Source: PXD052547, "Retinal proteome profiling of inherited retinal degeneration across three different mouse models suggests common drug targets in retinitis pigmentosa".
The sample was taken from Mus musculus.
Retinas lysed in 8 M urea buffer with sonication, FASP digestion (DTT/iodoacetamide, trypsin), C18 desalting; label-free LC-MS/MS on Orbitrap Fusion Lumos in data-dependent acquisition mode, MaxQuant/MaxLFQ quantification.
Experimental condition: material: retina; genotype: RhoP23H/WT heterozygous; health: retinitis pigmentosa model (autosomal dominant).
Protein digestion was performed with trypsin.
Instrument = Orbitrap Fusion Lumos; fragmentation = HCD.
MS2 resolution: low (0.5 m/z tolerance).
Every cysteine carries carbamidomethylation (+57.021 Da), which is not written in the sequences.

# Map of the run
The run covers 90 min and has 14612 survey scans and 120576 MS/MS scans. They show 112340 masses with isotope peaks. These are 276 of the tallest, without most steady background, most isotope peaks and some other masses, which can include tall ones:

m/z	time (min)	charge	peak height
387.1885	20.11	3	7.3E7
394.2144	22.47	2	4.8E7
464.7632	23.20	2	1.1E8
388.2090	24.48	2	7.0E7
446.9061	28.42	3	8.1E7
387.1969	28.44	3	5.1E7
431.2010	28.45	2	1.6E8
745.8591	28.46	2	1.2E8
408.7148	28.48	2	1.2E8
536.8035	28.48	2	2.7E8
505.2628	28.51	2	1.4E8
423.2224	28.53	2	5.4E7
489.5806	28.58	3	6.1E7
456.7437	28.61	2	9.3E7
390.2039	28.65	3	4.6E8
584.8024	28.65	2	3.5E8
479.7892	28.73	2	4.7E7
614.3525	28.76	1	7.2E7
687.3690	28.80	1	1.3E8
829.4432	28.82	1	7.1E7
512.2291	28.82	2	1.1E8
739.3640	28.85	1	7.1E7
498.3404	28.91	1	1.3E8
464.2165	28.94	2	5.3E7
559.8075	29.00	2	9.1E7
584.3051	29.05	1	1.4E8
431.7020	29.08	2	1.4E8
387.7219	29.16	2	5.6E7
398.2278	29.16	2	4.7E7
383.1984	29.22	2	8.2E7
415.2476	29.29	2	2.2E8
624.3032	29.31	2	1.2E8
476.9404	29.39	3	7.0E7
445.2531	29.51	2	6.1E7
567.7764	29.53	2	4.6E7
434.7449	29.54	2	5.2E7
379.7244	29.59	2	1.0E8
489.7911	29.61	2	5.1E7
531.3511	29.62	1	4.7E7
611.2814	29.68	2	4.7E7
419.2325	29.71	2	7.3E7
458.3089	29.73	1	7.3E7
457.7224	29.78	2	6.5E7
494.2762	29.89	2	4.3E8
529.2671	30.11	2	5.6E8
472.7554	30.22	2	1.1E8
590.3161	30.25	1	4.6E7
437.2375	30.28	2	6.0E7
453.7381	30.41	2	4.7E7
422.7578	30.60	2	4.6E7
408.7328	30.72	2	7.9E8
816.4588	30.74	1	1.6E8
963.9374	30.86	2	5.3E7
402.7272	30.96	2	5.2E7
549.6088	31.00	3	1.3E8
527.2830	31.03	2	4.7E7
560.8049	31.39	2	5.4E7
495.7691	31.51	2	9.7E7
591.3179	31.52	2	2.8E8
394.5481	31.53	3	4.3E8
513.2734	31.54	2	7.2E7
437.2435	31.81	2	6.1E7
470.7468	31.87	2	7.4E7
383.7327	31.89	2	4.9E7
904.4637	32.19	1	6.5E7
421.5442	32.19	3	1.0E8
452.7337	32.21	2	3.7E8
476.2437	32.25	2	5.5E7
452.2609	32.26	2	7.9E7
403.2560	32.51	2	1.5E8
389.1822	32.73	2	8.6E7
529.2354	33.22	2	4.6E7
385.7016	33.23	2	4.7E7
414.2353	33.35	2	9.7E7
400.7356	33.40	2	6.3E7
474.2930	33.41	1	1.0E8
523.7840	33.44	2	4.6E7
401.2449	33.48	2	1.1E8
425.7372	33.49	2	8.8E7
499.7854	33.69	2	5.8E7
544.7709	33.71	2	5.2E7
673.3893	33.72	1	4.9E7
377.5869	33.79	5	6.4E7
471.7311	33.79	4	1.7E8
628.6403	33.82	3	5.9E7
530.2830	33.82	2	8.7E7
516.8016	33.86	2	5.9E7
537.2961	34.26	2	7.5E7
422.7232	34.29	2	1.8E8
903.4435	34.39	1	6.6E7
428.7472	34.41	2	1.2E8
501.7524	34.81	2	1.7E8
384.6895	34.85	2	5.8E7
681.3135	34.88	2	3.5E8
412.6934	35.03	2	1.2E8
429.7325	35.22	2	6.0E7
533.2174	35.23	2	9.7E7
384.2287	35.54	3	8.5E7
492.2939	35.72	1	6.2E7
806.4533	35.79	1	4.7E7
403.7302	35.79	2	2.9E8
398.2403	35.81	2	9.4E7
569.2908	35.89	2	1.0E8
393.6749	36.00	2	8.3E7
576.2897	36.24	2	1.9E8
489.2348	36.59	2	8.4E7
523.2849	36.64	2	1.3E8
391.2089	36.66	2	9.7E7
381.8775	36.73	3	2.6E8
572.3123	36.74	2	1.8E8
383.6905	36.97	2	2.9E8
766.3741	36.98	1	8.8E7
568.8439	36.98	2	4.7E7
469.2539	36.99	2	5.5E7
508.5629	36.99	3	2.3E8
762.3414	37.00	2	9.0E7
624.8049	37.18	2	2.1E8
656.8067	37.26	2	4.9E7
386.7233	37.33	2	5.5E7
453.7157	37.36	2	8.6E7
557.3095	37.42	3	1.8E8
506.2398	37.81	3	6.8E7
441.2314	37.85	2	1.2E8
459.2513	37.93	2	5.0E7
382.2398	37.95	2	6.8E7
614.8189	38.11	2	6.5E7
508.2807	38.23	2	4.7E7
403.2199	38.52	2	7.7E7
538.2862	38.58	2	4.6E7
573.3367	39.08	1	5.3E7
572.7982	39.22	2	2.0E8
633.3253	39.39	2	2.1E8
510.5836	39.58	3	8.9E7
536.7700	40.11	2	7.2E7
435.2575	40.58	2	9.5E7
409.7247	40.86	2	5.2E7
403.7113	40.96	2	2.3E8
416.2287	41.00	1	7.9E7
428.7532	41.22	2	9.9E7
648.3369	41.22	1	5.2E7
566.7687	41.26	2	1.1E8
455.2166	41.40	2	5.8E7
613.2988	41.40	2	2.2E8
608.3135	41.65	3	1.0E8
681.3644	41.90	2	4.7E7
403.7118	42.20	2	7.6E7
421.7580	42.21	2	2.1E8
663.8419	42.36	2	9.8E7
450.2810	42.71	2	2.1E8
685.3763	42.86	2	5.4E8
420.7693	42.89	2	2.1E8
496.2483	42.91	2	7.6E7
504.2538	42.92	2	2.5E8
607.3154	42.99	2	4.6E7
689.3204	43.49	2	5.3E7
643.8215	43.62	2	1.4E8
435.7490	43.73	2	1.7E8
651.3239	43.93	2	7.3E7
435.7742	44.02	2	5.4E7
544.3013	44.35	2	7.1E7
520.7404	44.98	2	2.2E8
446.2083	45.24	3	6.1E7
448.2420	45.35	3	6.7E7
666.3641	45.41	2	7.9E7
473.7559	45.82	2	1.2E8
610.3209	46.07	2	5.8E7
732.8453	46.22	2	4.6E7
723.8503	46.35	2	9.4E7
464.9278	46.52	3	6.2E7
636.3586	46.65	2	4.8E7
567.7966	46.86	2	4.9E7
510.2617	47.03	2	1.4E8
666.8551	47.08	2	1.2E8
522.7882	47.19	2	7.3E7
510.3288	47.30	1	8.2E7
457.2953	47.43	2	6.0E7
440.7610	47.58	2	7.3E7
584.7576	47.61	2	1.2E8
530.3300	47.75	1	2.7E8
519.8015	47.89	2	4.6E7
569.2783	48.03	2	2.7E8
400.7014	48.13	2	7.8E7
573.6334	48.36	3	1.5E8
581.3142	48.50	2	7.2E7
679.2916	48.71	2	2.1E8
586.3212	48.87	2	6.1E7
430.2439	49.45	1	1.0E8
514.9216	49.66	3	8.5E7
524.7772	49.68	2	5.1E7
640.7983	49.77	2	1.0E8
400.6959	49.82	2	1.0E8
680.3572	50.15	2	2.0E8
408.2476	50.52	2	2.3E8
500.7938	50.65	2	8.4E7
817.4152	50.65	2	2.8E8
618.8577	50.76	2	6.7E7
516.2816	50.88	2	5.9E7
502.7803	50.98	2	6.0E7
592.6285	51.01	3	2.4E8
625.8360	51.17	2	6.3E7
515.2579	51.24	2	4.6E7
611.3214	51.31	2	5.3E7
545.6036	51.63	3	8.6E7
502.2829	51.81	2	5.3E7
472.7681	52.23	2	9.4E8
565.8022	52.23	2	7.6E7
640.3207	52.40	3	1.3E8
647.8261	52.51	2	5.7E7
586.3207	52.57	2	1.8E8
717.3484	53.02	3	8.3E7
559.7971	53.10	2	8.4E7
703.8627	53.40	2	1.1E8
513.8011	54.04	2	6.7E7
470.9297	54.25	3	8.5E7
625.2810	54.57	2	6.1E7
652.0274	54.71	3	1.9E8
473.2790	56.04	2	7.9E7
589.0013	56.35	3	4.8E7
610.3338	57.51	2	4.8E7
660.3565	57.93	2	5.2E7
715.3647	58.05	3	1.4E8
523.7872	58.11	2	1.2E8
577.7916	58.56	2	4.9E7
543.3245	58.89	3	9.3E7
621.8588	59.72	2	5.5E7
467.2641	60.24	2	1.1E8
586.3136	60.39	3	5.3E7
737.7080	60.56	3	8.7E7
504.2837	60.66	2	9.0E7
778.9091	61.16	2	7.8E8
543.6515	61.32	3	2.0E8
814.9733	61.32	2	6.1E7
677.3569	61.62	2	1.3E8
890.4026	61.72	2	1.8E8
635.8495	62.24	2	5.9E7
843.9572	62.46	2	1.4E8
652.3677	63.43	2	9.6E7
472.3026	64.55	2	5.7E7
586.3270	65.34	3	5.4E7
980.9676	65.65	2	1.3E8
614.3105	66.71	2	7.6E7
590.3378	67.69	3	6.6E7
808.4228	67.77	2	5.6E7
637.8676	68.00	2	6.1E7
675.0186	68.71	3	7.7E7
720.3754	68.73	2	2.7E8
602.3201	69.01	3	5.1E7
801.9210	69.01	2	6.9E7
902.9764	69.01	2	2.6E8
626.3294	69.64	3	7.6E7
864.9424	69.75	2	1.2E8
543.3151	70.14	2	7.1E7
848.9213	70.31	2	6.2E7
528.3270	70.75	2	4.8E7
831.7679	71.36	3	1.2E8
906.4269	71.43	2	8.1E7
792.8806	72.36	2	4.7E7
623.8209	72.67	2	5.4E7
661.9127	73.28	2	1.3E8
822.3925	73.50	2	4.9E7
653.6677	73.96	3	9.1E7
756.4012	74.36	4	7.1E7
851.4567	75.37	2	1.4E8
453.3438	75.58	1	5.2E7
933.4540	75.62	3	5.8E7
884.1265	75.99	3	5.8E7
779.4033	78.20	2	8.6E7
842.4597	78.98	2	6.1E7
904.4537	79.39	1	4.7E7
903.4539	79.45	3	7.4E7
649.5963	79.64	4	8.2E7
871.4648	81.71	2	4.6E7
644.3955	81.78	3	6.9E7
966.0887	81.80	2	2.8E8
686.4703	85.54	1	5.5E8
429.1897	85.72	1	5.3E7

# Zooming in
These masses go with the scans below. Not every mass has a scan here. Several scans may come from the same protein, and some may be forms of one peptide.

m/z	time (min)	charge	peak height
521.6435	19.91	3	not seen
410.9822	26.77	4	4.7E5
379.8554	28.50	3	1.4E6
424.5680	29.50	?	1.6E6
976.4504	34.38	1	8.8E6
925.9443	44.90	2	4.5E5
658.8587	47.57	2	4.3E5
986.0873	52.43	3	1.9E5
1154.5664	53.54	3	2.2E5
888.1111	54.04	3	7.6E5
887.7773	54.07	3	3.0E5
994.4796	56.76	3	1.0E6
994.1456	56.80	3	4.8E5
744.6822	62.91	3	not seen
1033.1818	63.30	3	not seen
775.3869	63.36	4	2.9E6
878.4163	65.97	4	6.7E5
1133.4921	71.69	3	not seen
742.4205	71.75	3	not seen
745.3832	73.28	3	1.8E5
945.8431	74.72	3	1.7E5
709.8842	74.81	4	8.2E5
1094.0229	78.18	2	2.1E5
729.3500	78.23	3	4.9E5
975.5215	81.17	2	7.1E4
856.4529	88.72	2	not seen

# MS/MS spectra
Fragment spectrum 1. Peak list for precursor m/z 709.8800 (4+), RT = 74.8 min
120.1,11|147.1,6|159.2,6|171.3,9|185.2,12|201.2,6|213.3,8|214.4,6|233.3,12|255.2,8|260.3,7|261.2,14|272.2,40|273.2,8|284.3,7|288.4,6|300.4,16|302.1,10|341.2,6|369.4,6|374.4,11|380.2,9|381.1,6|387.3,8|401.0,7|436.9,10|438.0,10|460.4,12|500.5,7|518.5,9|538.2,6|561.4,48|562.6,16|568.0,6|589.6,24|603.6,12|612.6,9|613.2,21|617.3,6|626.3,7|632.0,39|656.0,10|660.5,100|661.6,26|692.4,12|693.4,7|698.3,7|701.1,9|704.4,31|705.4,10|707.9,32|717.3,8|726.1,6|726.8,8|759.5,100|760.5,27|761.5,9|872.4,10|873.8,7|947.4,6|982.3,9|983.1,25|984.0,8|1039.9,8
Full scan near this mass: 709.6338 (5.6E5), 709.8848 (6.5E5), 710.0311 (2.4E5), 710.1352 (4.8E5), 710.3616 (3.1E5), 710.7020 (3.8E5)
Likeliest peptide: LFLNEDDKPHNPMVN[Deamidated]AGAIVVTSLIK [about even]; LFLNEDDKPHN[Deamidated]PMVNAGAIVVTSLIK [less likely]; LFLN[Deamidated]EDDKPHNPMVNAGAIVVTSLIK [less likely]
From: Glutaminase kidney isoform, mitochondrial (Gls, D3Z7P3)
What each peak is, assuming the first: {"imm F": 120.1, "y1": 147.1, "y2": 260.3, "b2": 261.2, "b3": 374.4, "y7(2+)": 380.2, "y8(2+)": 436.9, "y4": 460.4, "y5": 561.4, "b16(3+)": 613.2, "b5": 617.3, "b17(3+)": 632.0, "b18(3+)": 656.0, "y6": 660.5, "y6+i": 661.6, "a6": 704.4, "y7": 759.5, "y7+i": 760.5, "b18(2+)": 983.1, "b19(2+)": 1039.9}

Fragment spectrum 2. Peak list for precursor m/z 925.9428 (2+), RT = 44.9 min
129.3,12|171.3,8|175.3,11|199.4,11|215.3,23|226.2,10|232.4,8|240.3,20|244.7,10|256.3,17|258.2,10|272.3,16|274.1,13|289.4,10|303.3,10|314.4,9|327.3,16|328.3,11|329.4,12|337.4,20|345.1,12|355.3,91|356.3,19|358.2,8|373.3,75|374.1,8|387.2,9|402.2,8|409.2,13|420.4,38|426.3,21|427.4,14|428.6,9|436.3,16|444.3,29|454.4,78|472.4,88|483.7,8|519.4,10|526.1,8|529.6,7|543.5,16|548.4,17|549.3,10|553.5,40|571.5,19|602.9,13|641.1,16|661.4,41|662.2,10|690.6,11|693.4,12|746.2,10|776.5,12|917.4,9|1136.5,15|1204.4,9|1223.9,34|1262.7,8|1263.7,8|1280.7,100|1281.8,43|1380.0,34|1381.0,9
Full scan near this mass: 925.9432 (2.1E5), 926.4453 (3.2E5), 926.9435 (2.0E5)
Likeliest peptide: VDGTVVGSGSDTDLQSTGR [almost certain]
From: Photoreceptor disk component PRCD (Prcd, Q00LT2)
What each peak is: {"y1": 175.3, "b2": 215.3, "y2": 232.4, "b3": 272.3, "b4-H2O": 355.3, "b4-H2O+i": 356.3, "b4": 373.3, "b4+i": 374.1, "y4": 420.4, "a5": 444.3, "b5-H2O": 454.4, "b5": 472.4, "a6": 543.5, "y5": 548.4, "b6-H2O": 553.5, "b6": 571.5, "y13(2+)": 641.1, "y6": 661.4, "y6+i": 662.2, "y14(2+)": 690.6, "y7": 776.5, "precursor-H2O(2+)": 917.4, "y11": 1136.5, "y12": 1223.9, "y13-H2O": 1262.7, "y13-NH3": 1263.7, "y13": 1280.7, "y13+i": 1281.8, "y14": 1380.0, "y14+i": 1381.0}

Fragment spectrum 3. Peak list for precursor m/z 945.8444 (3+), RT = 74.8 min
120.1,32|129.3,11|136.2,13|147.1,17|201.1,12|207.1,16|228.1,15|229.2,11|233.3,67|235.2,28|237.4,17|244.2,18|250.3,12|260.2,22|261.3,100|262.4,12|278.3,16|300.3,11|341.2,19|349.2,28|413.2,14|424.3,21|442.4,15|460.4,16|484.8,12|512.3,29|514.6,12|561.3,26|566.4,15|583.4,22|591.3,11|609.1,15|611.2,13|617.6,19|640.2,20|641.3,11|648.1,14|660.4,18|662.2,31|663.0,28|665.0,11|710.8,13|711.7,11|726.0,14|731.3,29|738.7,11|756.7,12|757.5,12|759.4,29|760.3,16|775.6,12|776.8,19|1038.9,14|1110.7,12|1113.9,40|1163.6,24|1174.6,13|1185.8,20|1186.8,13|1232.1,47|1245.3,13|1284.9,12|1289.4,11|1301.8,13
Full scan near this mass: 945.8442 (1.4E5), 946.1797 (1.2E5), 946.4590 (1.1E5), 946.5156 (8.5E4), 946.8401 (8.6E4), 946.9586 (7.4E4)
Likeliest peptide: LFLNEDDKPHNPMVNAGAIVVTSLIK [almost certain]
From: Glutaminase kidney isoform, mitochondrial (Gls, D3Z7P3)
What each peak is: {"imm F": 120.1, "y1": 147.1, "a2": 233.3, "y2": 260.2, "b2": 261.3, "y4-H2O": 442.4, "y4": 460.4, "y5": 561.3, "y6": 660.4, "b11(2+)": 662.2, "b12(2+)": 710.8, "y7 or b21(3+)": 759.4, "b13(2+)": 776.8, "y22(2+)": 1174.6, "y12": 1185.8, "y12+i": 1186.8, "b23(2+) or y23(2+)": 1232.1, "y13": 1284.9}

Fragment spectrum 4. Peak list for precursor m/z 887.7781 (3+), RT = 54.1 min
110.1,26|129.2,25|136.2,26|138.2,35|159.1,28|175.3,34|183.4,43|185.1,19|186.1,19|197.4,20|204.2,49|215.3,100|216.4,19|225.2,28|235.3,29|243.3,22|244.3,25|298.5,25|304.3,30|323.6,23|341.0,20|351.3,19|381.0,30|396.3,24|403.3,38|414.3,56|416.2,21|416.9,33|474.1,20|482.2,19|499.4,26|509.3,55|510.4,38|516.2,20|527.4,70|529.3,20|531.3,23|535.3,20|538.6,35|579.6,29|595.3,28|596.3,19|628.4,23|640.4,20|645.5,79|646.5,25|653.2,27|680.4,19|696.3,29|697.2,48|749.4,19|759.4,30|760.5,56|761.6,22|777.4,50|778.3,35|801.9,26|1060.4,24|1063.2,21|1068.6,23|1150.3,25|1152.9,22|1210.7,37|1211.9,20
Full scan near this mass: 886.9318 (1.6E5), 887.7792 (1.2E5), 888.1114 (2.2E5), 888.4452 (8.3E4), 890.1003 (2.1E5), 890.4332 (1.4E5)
Likeliest peptide: EIGNLLHPSVPISNDEDADNKVER [almost certain]
From: Serine--tRNA ligase, cytoplasmic (Sars1, P26638)
What each peak is: {"imm H": 110.1, "y1": 175.3, "a2": 215.3, "b2-H2O": 225.2, "b2": 243.3, "y2": 304.3, "y5(2+)": 323.6, "y6(2+)": 381.0, "b4-H2O": 396.3, "y3": 403.3, "b4": 414.3, "y8(2+)": 474.1, "a5": 499.4, "b5": 527.4, "y9(2+)": 538.6, "b11(2+)": 579.6, "b6": 640.4, "y5": 645.5, "y5+i": 646.5, "y11(2+)": 653.2, "y12(2+)": 696.3, "b7-H2O": 759.4, "y6": 760.5, "y6+i": 761.6, "b7": 777.4}

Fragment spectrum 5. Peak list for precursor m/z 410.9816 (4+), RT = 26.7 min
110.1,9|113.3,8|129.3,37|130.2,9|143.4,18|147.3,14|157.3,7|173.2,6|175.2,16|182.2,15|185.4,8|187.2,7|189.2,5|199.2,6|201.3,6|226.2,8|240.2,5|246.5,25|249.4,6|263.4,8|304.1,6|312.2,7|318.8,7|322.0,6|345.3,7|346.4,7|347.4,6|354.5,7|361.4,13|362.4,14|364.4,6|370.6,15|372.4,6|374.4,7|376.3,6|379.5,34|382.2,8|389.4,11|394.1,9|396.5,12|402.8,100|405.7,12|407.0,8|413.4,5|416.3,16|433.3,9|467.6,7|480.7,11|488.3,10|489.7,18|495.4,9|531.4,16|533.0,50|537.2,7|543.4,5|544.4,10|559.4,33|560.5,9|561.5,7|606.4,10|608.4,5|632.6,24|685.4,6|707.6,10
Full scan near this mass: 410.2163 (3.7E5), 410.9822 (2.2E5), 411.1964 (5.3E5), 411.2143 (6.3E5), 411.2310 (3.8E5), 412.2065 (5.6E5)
Likeliest peptide: GLPVLVELLQSETDK [highly likely]
From: Splicing regulator ARVCF (Arvcf, P98203)
What each peak is: {"y1-H2O": 129.3, "a2": 143.4, "y1": 147.3, "y8(2+)": 467.6, "b5": 480.7, "y6": 707.6}

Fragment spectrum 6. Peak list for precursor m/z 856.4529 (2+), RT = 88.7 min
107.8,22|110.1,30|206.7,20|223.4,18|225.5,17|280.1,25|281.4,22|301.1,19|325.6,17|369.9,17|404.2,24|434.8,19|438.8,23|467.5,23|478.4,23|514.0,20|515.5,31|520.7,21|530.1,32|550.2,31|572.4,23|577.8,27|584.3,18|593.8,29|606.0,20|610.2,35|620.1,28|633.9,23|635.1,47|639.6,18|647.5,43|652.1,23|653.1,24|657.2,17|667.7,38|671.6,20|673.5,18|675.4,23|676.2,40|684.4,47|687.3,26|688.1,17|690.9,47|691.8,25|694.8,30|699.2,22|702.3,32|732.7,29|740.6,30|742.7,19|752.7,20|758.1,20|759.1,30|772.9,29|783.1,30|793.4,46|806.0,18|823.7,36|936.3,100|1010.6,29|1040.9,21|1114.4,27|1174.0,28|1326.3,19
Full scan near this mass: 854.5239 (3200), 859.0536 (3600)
Likeliest peptide: no confident match

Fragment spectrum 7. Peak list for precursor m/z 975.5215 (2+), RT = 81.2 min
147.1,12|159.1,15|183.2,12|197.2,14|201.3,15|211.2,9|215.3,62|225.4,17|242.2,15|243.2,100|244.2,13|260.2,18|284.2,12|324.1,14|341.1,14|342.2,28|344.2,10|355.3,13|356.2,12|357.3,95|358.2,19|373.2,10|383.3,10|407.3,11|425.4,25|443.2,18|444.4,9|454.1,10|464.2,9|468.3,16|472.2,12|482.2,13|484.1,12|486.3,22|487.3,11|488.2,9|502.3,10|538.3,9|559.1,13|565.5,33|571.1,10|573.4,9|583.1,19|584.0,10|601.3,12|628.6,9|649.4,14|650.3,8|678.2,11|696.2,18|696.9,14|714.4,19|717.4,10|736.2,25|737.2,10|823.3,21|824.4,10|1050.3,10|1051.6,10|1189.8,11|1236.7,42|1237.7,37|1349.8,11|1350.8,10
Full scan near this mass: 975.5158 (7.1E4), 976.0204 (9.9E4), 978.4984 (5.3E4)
Likeliest peptide: ELVTGTLWNLSSYEPLK [almost certain]
From: Splicing regulator ARVCF (Arvcf, P98203)
What each peak is: {"y1": 147.1, "imm W": 159.1, "a2": 215.3, "y2-H2O": 242.2, "b2": 243.2, "y2": 260.2, "b3-H2O": 324.1, "b3": 342.2, "y3": 357.3, "y3+i": 358.2, "b4": 443.2, "y4-H2O": 468.3, "b5-H2O": 482.2, "y4": 486.3, "a6": 573.4, "b6": 601.3, "y5": 649.4, "b7": 714.4, "y7": 823.3, "y7+i": 824.4, "y10": 1236.7, "y10+i": 1237.7, "y11": 1349.8, "y11+i": 1350.8}

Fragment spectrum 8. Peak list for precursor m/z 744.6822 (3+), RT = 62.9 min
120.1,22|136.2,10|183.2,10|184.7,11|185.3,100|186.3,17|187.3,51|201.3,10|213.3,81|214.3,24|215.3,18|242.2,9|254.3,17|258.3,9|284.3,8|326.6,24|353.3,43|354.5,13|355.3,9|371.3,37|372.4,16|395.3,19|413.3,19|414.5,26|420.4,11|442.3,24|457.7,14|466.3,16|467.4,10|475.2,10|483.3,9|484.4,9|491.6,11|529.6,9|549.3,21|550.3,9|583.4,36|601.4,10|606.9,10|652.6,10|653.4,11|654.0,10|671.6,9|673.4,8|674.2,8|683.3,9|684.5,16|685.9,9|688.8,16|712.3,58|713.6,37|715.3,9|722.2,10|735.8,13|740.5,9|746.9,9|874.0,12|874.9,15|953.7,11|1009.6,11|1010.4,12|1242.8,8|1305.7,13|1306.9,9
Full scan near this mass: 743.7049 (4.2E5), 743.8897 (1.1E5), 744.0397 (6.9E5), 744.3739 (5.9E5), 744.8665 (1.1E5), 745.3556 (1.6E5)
Likeliest peptide: TISASTQ[Deamidated]VQGGDFNLYENMR [about even]; TISASTQVQ[Deamidated]GGDFNLYENMR [less likely]; TISASTQVQGGDFNLYENMR at M+1 [less likely]; TISASTQVQGGDFN[Deamidated]LYENMR [less likely]
From: Dihydropyrimidinase-related protein 5 (Dpysl5, Q9EQF6), if the peptide is right
What each peak is, assuming the first: {"imm F": 120.1, "imm Y": 136.2, "a2": 187.3, "b3-H2O": 284.3, "y6(2+)": 413.3, "y3": 420.4, "b5-H2O": 442.3, "y4": 549.3, "y4+i": 550.3, "y9(2+)": 601.4, "b7-NH3": 673.4, "y5": 712.3, "y12-H2O(2+)": 713.6, "y12(2+)": 722.2, "y18(2+)": 1009.6}

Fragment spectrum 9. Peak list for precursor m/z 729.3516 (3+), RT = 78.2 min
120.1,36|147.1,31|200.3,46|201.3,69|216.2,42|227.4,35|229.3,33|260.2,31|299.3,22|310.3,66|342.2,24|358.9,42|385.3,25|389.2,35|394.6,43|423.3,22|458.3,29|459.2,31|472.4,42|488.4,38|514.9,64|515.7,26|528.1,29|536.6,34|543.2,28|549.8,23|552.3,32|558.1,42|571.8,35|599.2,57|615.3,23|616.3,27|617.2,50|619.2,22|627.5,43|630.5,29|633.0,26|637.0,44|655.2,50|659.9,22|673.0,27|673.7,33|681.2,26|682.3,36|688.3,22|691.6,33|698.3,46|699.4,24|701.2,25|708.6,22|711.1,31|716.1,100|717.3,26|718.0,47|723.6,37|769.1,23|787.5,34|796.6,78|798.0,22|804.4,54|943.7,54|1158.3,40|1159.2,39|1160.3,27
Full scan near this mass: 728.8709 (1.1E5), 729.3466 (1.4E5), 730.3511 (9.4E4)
Likeliest peptide: EVMQEVAQLSQFDEELYK [almost certain]
From: Serine--tRNA ligase, cytoplasmic (Sars1, P26638)
What each peak is: {"imm F": 120.1, "y1": 147.1, "a2": 201.3, "b2": 229.3, "y2": 310.3, "b3-H2O": 342.2, "y3": 423.3, "b8(2+)": 458.3, "b4": 488.4, "b9(2+)": 514.9, "y8(2+)": 536.6, "y4": 552.3, "b5": 617.2, "precursor-H2O(3+)": 723.6, "b7": 787.5, "y6": 796.6, "y7": 943.7}

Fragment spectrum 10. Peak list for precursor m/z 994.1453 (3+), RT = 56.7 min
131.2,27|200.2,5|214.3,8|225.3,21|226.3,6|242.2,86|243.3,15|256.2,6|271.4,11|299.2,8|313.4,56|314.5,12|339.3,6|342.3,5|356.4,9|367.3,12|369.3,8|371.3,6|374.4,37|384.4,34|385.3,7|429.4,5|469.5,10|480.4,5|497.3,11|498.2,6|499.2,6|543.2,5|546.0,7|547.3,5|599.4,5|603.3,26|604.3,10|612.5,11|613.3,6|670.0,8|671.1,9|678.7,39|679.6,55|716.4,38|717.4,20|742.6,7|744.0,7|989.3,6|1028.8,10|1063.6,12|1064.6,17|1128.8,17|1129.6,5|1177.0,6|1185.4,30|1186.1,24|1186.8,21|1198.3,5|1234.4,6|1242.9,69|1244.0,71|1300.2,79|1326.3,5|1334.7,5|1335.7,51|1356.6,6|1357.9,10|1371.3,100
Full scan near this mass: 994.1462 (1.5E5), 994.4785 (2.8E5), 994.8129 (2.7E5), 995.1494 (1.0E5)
Likeliest peptide: LQAALDNEAGGRPAMEPGNGSLDLGGDAAGR [highly likely]
From: Heterogeneous nuclear ribonucleoprotein U (Hnrnpu, Q8VEK3)
What each peak is: {"b2-NH3": 225.3, "b2": 242.2, "b3": 313.4, "a4 or y4-H2O": 356.4, "b4-NH3": 367.3, "y4": 374.4, "b4": 384.4, "b4+i": 385.3, "a5": 469.5, "b5-NH3": 480.4, "b5": 497.3, "y7": 603.3, "y7+i": 604.3, "b6": 612.5, "y15-H2O(2+)": 670.0, "y15(2+)": 678.7, "y8": 716.4, "y8+i": 717.4, "y23(2+)": 1063.6, "y25(2+)": 1185.4, "y26(2+)": 1242.9, "y28(2+)": 1334.7, "y15": 1356.6}

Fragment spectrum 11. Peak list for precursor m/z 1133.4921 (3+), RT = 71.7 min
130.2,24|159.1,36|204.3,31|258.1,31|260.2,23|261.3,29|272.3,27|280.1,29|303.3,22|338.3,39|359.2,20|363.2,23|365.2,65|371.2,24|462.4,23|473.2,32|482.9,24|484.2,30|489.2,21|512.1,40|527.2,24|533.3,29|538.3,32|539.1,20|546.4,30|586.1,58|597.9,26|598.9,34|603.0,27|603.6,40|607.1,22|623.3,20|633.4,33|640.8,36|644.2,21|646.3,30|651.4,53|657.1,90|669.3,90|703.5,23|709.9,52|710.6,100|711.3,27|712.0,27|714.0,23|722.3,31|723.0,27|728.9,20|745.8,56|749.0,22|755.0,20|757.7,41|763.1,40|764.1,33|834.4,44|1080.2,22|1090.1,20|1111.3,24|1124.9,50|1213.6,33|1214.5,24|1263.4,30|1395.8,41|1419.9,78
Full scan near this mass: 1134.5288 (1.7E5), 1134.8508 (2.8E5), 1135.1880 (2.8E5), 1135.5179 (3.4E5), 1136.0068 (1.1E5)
Likeliest peptide: EHAVTMPCTWVMACAYAPSGCAIACGGLDNK [almost certain]
From: Guanine nucleotide-binding protein subunit beta-5 (Gnb5, P62881)
What each peak is: {"y1-NH3": 130.2, "imm W": 159.1, "y2": 261.3, "b3": 338.3, "y3-NH3": 359.2, "y4": 489.2, "b5": 538.3, "y5": 546.4, "y6": 603.6, "b11(2+)": 657.1, "b6": 669.3, "y14(2+)": 710.6, "y15(2+)": 745.8, "y7": 763.1, "y8": 834.4, "b20(2+)": 1111.3, "b10": 1213.6, "b10+i": 1214.5, "y14": 1419.9}

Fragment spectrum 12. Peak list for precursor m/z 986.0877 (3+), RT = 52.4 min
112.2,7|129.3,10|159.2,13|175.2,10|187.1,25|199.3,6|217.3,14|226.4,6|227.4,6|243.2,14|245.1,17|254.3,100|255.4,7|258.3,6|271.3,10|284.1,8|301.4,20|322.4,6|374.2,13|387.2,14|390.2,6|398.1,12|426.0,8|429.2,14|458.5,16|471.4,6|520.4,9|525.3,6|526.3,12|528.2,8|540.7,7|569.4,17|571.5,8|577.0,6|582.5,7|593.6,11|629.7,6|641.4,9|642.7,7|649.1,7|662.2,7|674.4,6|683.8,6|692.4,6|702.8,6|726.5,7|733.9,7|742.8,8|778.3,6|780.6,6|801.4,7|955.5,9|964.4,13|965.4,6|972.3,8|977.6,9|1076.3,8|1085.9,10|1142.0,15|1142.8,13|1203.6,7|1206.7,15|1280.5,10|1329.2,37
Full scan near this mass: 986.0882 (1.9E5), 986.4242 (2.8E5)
Likeliest peptide: GENPFEIQDHPQDQQ[Deamidated]IEGDEEDEEK [less likely]; GENPFEIQDHPQDQ[Deamidated]QIEGDEEDEEK [less likely]; GENPFEIQDHPQDQQIEGDEEDEEK at M+1 [less likely]; GENPFEIQ[Deamidated]DHPQDQQIEGDEEDEEK [less likely]
From: DBIRD complex subunit ZNF326 (Znf326, O88291), if the peptide is right
What each peak is, assuming the first: {"y1-H2O": 129.3, "a2": 159.2, "b2": 187.1, "b3-NH3": 284.1, "y3-H2O": 387.2, "b4": 398.1, "b8(2+)": 458.5, "y4": 520.4, "b5-NH3": 528.2, "y5": 649.1, "b6": 674.4, "y6": 778.3, "y18(2+)": 1085.9, "y19(2+)": 1142.0, "y20(2+)": 1206.7, "y21(2+)": 1280.5}

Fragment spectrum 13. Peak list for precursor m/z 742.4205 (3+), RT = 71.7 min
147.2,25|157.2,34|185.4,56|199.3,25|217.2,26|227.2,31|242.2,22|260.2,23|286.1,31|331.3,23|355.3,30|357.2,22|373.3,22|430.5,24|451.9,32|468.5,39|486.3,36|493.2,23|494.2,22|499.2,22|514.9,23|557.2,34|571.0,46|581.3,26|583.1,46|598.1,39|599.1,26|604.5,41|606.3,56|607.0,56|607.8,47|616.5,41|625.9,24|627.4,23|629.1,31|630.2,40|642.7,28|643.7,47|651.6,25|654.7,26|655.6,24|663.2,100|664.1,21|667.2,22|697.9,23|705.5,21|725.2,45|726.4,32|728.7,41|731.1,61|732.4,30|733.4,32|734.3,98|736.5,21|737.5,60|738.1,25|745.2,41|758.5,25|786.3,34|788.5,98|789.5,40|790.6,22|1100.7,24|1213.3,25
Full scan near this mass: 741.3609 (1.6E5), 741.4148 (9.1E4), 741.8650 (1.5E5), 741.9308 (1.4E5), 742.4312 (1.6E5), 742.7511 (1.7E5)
Likeliest peptide: no confident match

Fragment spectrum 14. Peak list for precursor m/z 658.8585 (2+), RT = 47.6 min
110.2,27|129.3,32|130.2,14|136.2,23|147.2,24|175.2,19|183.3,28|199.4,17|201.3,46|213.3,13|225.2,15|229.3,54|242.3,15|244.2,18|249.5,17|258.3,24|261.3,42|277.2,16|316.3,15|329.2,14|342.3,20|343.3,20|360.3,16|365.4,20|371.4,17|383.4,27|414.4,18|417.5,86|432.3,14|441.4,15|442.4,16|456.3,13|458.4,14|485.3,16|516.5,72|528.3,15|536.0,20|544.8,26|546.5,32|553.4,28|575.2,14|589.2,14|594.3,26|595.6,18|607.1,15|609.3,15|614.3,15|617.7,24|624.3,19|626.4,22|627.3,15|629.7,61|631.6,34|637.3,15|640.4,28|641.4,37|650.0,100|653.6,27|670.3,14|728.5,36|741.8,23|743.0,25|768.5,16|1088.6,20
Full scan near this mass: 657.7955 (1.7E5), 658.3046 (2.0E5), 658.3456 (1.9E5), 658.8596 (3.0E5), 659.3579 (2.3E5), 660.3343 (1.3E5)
Likeliest peptide: IDSGSEVIVGVNK [almost certain]
From: Methylmalonyl-CoA mutase, mitochondrial (Mmut, P16332)
What each peak is: {"y1-H2O": 129.3, "y1": 147.2, "a2": 201.3, "b2": 229.3, "y2-NH3": 244.2, "y2": 261.3, "b3": 316.3, "y3-H2O": 342.3, "y3": 360.3, "y4": 417.5, "a5": 432.3, "b5-H2O": 442.4, "y5": 516.5, "y6": 629.7, "precursor-H2O(2+)": 650.0, "y7": 728.5}

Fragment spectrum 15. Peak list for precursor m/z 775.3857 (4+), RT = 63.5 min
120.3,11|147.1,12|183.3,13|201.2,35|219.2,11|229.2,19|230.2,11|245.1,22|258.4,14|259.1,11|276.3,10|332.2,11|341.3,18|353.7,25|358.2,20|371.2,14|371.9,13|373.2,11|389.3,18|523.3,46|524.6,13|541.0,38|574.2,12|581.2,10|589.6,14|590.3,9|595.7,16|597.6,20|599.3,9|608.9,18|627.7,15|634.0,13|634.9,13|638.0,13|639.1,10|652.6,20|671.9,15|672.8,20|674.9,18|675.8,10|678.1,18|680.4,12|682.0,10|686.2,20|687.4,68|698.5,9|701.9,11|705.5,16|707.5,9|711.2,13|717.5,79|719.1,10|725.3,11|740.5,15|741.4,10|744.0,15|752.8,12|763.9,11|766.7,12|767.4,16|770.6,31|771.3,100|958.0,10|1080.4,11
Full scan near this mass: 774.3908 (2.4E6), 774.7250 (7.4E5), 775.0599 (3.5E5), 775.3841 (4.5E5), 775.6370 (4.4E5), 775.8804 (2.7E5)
Likeliest peptide: none found

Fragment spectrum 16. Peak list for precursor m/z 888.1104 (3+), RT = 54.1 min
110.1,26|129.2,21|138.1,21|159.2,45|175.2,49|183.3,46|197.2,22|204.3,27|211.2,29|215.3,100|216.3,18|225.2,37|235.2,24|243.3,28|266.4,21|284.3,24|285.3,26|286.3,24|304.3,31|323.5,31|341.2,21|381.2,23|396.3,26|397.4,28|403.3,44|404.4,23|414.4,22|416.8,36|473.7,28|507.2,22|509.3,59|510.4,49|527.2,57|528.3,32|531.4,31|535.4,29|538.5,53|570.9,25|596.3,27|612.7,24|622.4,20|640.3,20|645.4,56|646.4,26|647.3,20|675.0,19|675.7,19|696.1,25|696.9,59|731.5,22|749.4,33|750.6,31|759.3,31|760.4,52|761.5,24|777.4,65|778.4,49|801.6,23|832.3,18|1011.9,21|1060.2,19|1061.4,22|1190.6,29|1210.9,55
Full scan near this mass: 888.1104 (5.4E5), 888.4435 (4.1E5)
Against scan 4, this peptide measures about 1.00 Da heavier. Recurring here: scan 4's b4, b5, b6, b7, y1, y2, y3 and y6(2+).
Likeliest peptide: EIGNLLHPSVPISNDEDADN[Deamidated]KVER [more likely than not]; EIGNLLHPSVPISNDEDADNKVER at M+1 [less likely]; EIGNLLHPSVPISN[Deamidated]DEDADNKVER [less likely]
From: Serine--tRNA ligase, cytoplasmic (Sars1, P26638)
What each peak is, assuming the first: {"imm H": 110.1, "y1": 175.2, "a2": 215.3, "b2-H2O": 225.2, "b2": 243.3, "y4(2+)": 266.4, "y2": 304.3, "y6(2+)": 381.2, "b4-H2O": 396.3, "y3": 403.3, "b4": 414.4, "y7(2+)": 416.8, "b5-H2O": 509.3, "b5": 527.2, "y4": 531.4, "y10(2+)": 596.3, "b6-H2O": 622.4, "b6": 640.3, "y12(2+)": 696.9, "b7": 777.4, "y7": 832.3, "y18(2+)": 1011.9, "y22(2+)": 1210.9}

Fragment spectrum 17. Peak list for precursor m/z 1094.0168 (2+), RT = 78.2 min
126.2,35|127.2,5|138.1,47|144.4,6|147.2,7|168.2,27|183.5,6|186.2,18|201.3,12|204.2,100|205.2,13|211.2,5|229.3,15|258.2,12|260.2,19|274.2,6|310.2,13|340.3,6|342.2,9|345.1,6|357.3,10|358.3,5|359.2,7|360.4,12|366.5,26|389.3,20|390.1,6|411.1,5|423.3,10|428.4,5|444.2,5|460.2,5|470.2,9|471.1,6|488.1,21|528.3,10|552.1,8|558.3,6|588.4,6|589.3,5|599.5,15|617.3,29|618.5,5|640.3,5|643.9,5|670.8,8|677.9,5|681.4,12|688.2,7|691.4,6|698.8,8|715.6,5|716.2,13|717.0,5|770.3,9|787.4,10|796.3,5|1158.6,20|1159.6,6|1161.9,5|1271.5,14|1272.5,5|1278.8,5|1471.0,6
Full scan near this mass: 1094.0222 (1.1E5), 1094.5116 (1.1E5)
Likeliest peptide: EVMQEVAQLSQFDEELYK at M+1 [more likely than not]; EVMQEVAQ[Deamidated]LSQFDEELYK [less likely]
From: Serine--tRNA ligase, cytoplasmic (Sars1, P26638)
What each peak is, assuming the first: {"y1": 147.2, "a2": 201.3, "b2-H2O": 211.2, "b2": 229.3, "y2": 310.2, "b3-H2O": 342.2, "b3": 360.4, "y3": 423.3, "a4": 460.2, "b4-H2O": 470.2, "b4": 488.1, "y4": 552.1, "b5": 617.3, "b5+i": 618.5, "y5": 681.4, "y11-H2O(2+)": 691.4, "b6": 716.2, "b7-NH3": 770.3, "b7": 787.4, "y6": 796.3, "y9": 1158.6, "y9+i": 1159.6, "y10": 1271.5, "y10+i": 1272.5}

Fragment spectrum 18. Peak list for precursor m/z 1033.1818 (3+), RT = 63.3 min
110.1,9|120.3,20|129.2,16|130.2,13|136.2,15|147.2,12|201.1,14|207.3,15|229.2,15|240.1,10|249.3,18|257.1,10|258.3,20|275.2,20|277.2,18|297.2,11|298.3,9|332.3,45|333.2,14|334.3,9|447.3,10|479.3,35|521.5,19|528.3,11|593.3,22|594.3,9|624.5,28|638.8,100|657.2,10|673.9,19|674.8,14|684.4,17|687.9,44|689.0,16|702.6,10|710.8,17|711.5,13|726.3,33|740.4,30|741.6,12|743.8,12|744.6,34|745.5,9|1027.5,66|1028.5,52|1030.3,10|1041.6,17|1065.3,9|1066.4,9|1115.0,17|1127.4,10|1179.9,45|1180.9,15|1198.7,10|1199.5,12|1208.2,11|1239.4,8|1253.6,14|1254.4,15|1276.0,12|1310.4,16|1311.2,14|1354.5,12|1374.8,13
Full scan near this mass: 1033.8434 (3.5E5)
Likeliest peptide: EVLADRPLFPHVLCHNCAVEFNFGQK [almost certain]
From: Heterogeneous nuclear ribonucleoprotein U (Hnrnpu, Q8VEK3)
What each peak is: {"imm H": 110.1, "y1": 147.2, "a2": 201.1, "b4(2+)": 207.3, "b2": 229.2, "y2-H2O": 257.1, "y2": 275.2, "y5(2+)": 297.2, "y3": 332.3, "y4": 479.3, "b9(2+)": 521.5, "b5": 528.3, "y5": 593.3, "y5+i": 594.3, "b11(2+)": 638.8, "b6": 684.4, "b12(2+)": 687.9, "y12(2+)": 726.3, "y6": 740.4, "b13(2+)": 744.6, "precursor-H2O(3+)": 1027.5, "b17(2+)": 1030.3, "b9": 1041.6, "b19(2+)": 1115.0, "b20(2+)": 1179.9, "y20-H2O(2+)": 1198.7, "y10": 1199.5, "b22(2+)": 1310.4, "b12 or b23-H2O(2+)": 1374.8}

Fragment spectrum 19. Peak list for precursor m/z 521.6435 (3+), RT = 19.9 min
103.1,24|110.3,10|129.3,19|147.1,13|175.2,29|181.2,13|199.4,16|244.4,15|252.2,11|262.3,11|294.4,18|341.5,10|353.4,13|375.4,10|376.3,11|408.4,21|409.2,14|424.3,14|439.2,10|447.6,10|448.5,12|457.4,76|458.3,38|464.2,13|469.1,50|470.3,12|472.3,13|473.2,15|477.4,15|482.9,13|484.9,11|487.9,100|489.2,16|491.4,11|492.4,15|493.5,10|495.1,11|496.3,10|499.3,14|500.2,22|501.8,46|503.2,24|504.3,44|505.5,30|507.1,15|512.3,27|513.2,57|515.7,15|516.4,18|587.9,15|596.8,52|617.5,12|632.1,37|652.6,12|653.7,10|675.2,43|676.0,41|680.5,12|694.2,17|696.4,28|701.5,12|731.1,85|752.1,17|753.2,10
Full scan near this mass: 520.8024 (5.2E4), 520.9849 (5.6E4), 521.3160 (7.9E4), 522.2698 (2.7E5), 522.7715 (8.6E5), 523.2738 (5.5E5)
Likeliest peptide: EKLLYGLASVKDVK [about even]; KLKEVFSMAGVVVR [less likely]
From: Glutamyl aminopeptidase (Enpep, P16406), if the peptide is right
What each peak is, assuming the first: {"y1": 147.1, "precursor-H2O(3+)": 515.7, "y11(2+)": 596.8, "y6": 675.2}

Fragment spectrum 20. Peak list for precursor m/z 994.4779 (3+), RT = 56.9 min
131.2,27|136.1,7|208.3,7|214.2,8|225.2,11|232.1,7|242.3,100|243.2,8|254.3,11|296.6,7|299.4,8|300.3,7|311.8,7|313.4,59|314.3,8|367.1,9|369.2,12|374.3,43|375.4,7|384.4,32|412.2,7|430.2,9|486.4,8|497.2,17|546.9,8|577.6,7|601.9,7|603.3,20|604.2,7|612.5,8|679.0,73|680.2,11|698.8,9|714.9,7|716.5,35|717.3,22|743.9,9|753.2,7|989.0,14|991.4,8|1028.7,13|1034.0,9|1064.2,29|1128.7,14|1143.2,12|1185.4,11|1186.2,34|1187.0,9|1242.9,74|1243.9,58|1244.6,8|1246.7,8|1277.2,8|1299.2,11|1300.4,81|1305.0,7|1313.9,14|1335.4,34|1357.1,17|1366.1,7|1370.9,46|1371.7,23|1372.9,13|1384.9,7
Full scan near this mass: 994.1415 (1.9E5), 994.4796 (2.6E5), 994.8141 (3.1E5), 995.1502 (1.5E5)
Against scan 10, the neutral mass is about 1.00 Da heavier. The peaks in common include scan 10's b3, b4, b5, b6, y4, y7, y8 and y26(2+).
Likeliest peptide: LQAALDNEAGGRPAMEPGN[Deamidated]GSLDLGGDAAGR [highly likely]
From: Heterogeneous nuclear ribonucleoprotein U (Hnrnpu, Q8VEK3)
What each peak is: {"b2-NH3": 225.2, "y2": 232.1, "b2": 242.3, "b3": 313.4, "y4": 374.3, "y4+i": 375.4, "b4": 384.4, "b5": 497.2, "y7": 603.3, "y7+i": 604.2, "b6": 612.5, "y8": 716.5, "y16(2+)": 743.9, "y22(2+)": 1028.7, "y23(2+)": 1064.2, "y24(2+)": 1128.7, "y26(2+)": 1242.9, "b27(2+)": 1305.0, "y28(2+)": 1335.4, "y29(2+)": 1370.9}

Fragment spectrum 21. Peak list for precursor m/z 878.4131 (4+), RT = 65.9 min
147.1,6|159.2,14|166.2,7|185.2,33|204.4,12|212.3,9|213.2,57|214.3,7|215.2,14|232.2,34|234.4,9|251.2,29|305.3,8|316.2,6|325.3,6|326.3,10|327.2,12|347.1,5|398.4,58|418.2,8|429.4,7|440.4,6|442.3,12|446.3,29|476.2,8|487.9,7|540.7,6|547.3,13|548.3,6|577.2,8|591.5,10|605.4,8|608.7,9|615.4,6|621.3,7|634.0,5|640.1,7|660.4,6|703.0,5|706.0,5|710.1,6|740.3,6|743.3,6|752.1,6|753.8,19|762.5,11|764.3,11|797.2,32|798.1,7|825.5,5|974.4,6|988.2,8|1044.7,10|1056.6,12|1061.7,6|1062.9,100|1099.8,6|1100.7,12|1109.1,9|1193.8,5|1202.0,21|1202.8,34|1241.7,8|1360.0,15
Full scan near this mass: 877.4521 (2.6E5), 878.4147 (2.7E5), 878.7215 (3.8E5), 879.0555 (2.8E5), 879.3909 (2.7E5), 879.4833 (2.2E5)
Likeliest peptide: LVIPGGIDTSTHFHQTFMNATCVDDFYHGTK at M+1 [highly likely]
From: Dihydropyrimidinase-related protein 5 (Dpysl5, Q9EQF6)
What each peak is: {"y1": 147.1, "a2": 185.2, "b4(2+)": 212.3, "b2": 213.2, "y3": 305.3, "b3": 326.3, "y4": 442.3, "y5": 605.4, "y10(2+)": 621.3, "y13(2+)": 764.3, "y10": 1241.7}

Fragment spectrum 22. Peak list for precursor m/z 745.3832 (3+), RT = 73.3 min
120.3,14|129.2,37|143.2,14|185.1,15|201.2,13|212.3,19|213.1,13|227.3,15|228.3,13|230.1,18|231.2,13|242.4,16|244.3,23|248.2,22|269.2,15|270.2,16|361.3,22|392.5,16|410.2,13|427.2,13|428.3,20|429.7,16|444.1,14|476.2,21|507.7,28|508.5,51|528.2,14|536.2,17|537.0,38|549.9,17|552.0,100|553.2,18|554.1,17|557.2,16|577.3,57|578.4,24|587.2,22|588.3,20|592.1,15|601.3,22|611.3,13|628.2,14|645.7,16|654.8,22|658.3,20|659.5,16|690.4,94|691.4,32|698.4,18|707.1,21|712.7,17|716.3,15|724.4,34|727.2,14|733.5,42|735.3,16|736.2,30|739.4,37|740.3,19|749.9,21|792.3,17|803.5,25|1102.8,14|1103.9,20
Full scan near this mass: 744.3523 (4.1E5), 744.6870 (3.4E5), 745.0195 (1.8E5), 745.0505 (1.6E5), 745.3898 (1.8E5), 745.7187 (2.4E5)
Likeliest peptide: KIWCFGPDGTGPNILTDITK at M+1 [more likely than not]; KIWCFGPDGTGPN[Deamidated]ILTDITK [less likely]
From: Elongation factor 2 (Eef2, P58252)
What each peak is, assuming the first: {"y2-H2O": 230.1, "y2": 248.2, "y3": 361.3, "b3": 428.3, "y4": 476.2, "y9(2+)": 507.7, "y10(2+)": 536.2, "y5": 577.3, "y5+i": 578.4, "y11(2+)": 587.2, "b11-H2O(2+)": 601.3, "y6": 690.4, "y6+i": 691.4, "b5": 735.3, "precursor-H2O(3+)": 739.4, "y15(2+)": 749.9, "b6": 792.3, "y7": 803.5}

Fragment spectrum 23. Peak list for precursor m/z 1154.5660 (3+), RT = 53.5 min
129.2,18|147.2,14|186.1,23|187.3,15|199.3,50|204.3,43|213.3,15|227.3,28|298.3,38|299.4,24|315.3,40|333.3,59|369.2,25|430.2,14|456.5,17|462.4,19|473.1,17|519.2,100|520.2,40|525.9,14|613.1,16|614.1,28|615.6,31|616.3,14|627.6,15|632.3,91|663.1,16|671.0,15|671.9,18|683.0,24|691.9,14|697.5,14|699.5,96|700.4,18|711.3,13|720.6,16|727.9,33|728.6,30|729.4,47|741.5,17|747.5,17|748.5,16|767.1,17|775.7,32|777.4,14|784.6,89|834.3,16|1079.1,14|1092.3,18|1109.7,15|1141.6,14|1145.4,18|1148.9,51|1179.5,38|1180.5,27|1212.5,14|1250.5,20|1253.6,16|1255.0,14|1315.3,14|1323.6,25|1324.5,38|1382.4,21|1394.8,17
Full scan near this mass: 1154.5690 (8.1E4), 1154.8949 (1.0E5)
Likeliest peptide: LIAASSRPNQAGSEGQLVLSSSQSEESDLGEEGK at M+1 [highly likely]
From: DCC-interacting protein 13-alpha (Appl1, Q8K3H0)
What each peak is: {"y1-H2O": 129.2, "y1": 147.2, "a2": 199.3, "y2": 204.3, "b2": 227.3, "b3": 298.3, "y3": 333.3, "b4": 369.2, "b5": 456.5, "y4": 462.4, "y5": 519.2, "y5+i": 520.2, "b13(2+)": 627.6, "y6": 632.3, "b14(2+)": 691.9, "b7": 699.5, "b7+i": 700.4, "b15(2+)": 720.6, "y14(2+)": 741.5, "y7": 747.5, "b16(2+)": 784.6, "y8": 834.3, "y32(3+)": 1079.1, "b11": 1109.7, "b23(2+)": 1141.6, "y11": 1179.5, "y11+i": 1180.5, "y24(2+)": 1212.5, "b13": 1253.6, "y13": 1394.8}

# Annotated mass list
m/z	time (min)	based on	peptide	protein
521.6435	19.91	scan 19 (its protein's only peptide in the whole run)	EKLLYGLASVKDVK (uncertain)	Enpep, if the peptide is right (rests on one peptide)
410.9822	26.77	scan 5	GLPVLVELLQSETDK	Arvcf
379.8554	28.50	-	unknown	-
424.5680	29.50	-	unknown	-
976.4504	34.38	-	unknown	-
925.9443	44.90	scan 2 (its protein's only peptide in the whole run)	VDGTVVGSGSDTDLQSTGR	Prcd (rests on one peptide)
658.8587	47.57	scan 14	IDSGSEVIVGVNK	Mmut
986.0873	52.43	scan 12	GENPFEIQDHPQDQQ[Deamidated]IEGDEEDEEK (only a guess)	Znf326, if the peptide is right
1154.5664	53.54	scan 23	LIAASSRPNQAGSEGQLVLSSSQSEESDLGEEGK at M+1	Appl1
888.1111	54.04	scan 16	EIGNLLHPSVPISNDEDADN[Deamidated]KVER (modification uncertain)	Sars1
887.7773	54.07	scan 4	EIGNLLHPSVPISNDEDADNKVER	Sars1
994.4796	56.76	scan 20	LQAALDNEAGGRPAMEPGN[Deamidated]GSLDLGGDAAGR	Hnrnpu
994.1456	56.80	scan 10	LQAALDNEAGGRPAMEPGNGSLDLGGDAAGR	Hnrnpu
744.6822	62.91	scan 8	TISASTQ[Deamidated]VQGGDFNLYENMR (only a guess)	Dpysl5, if the peptide is right
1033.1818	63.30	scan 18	EVLADRPLFPHVLCHNCAVEFNFGQK	Hnrnpu
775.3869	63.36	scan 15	unknown	-
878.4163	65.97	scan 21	LVIPGGIDTSTHFHQTFMNATCVDDFYHGTK at M+1	Dpysl5
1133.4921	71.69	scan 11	EHAVTMPCTWVMACAYAPSGCAIACGGLDNK	Gnb5
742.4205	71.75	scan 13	unknown	-
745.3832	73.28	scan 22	KIWCFGPDGTGPNILTDITK at M+1 (uncertain)	Eef2
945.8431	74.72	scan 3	LFLNEDDKPHNPMVNAGAIVVTSLIK	Gls
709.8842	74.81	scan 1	LFLNEDDKPHNPMVN[Deamidated]AGAIVVTSLIK (site uncertain)	Gls
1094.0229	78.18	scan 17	EVMQEVAQLSQFDEELYK at M+1 (modification uncertain)	Sars1
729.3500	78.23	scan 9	EVMQEVAQLSQFDEELYK	Sars1
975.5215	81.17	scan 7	ELVTGTLWNLSSYEPLK	Arvcf
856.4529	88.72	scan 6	unknown	-

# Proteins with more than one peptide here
- Scans 4, 9, 16 and 17: 2 peptides of Serine--tRNA ligase, cytoplasmic (Sars1, P26638). These scans cover residues 134-157 and 232-249 of its 512 residues.
- Scans 5 and 7: 2 peptides of Splicing regulator ARVCF (Arvcf, P98203). These scans cover residues 464-480 and 711-725 of its 962 residues.
- Scans 10, 18 and 20: 2 peptides of Heterogeneous nuclear ribonucleoprotein U (Hnrnpu, Q8VEK3). These scans cover residues 38-68 and 413-438 of its 800 residues.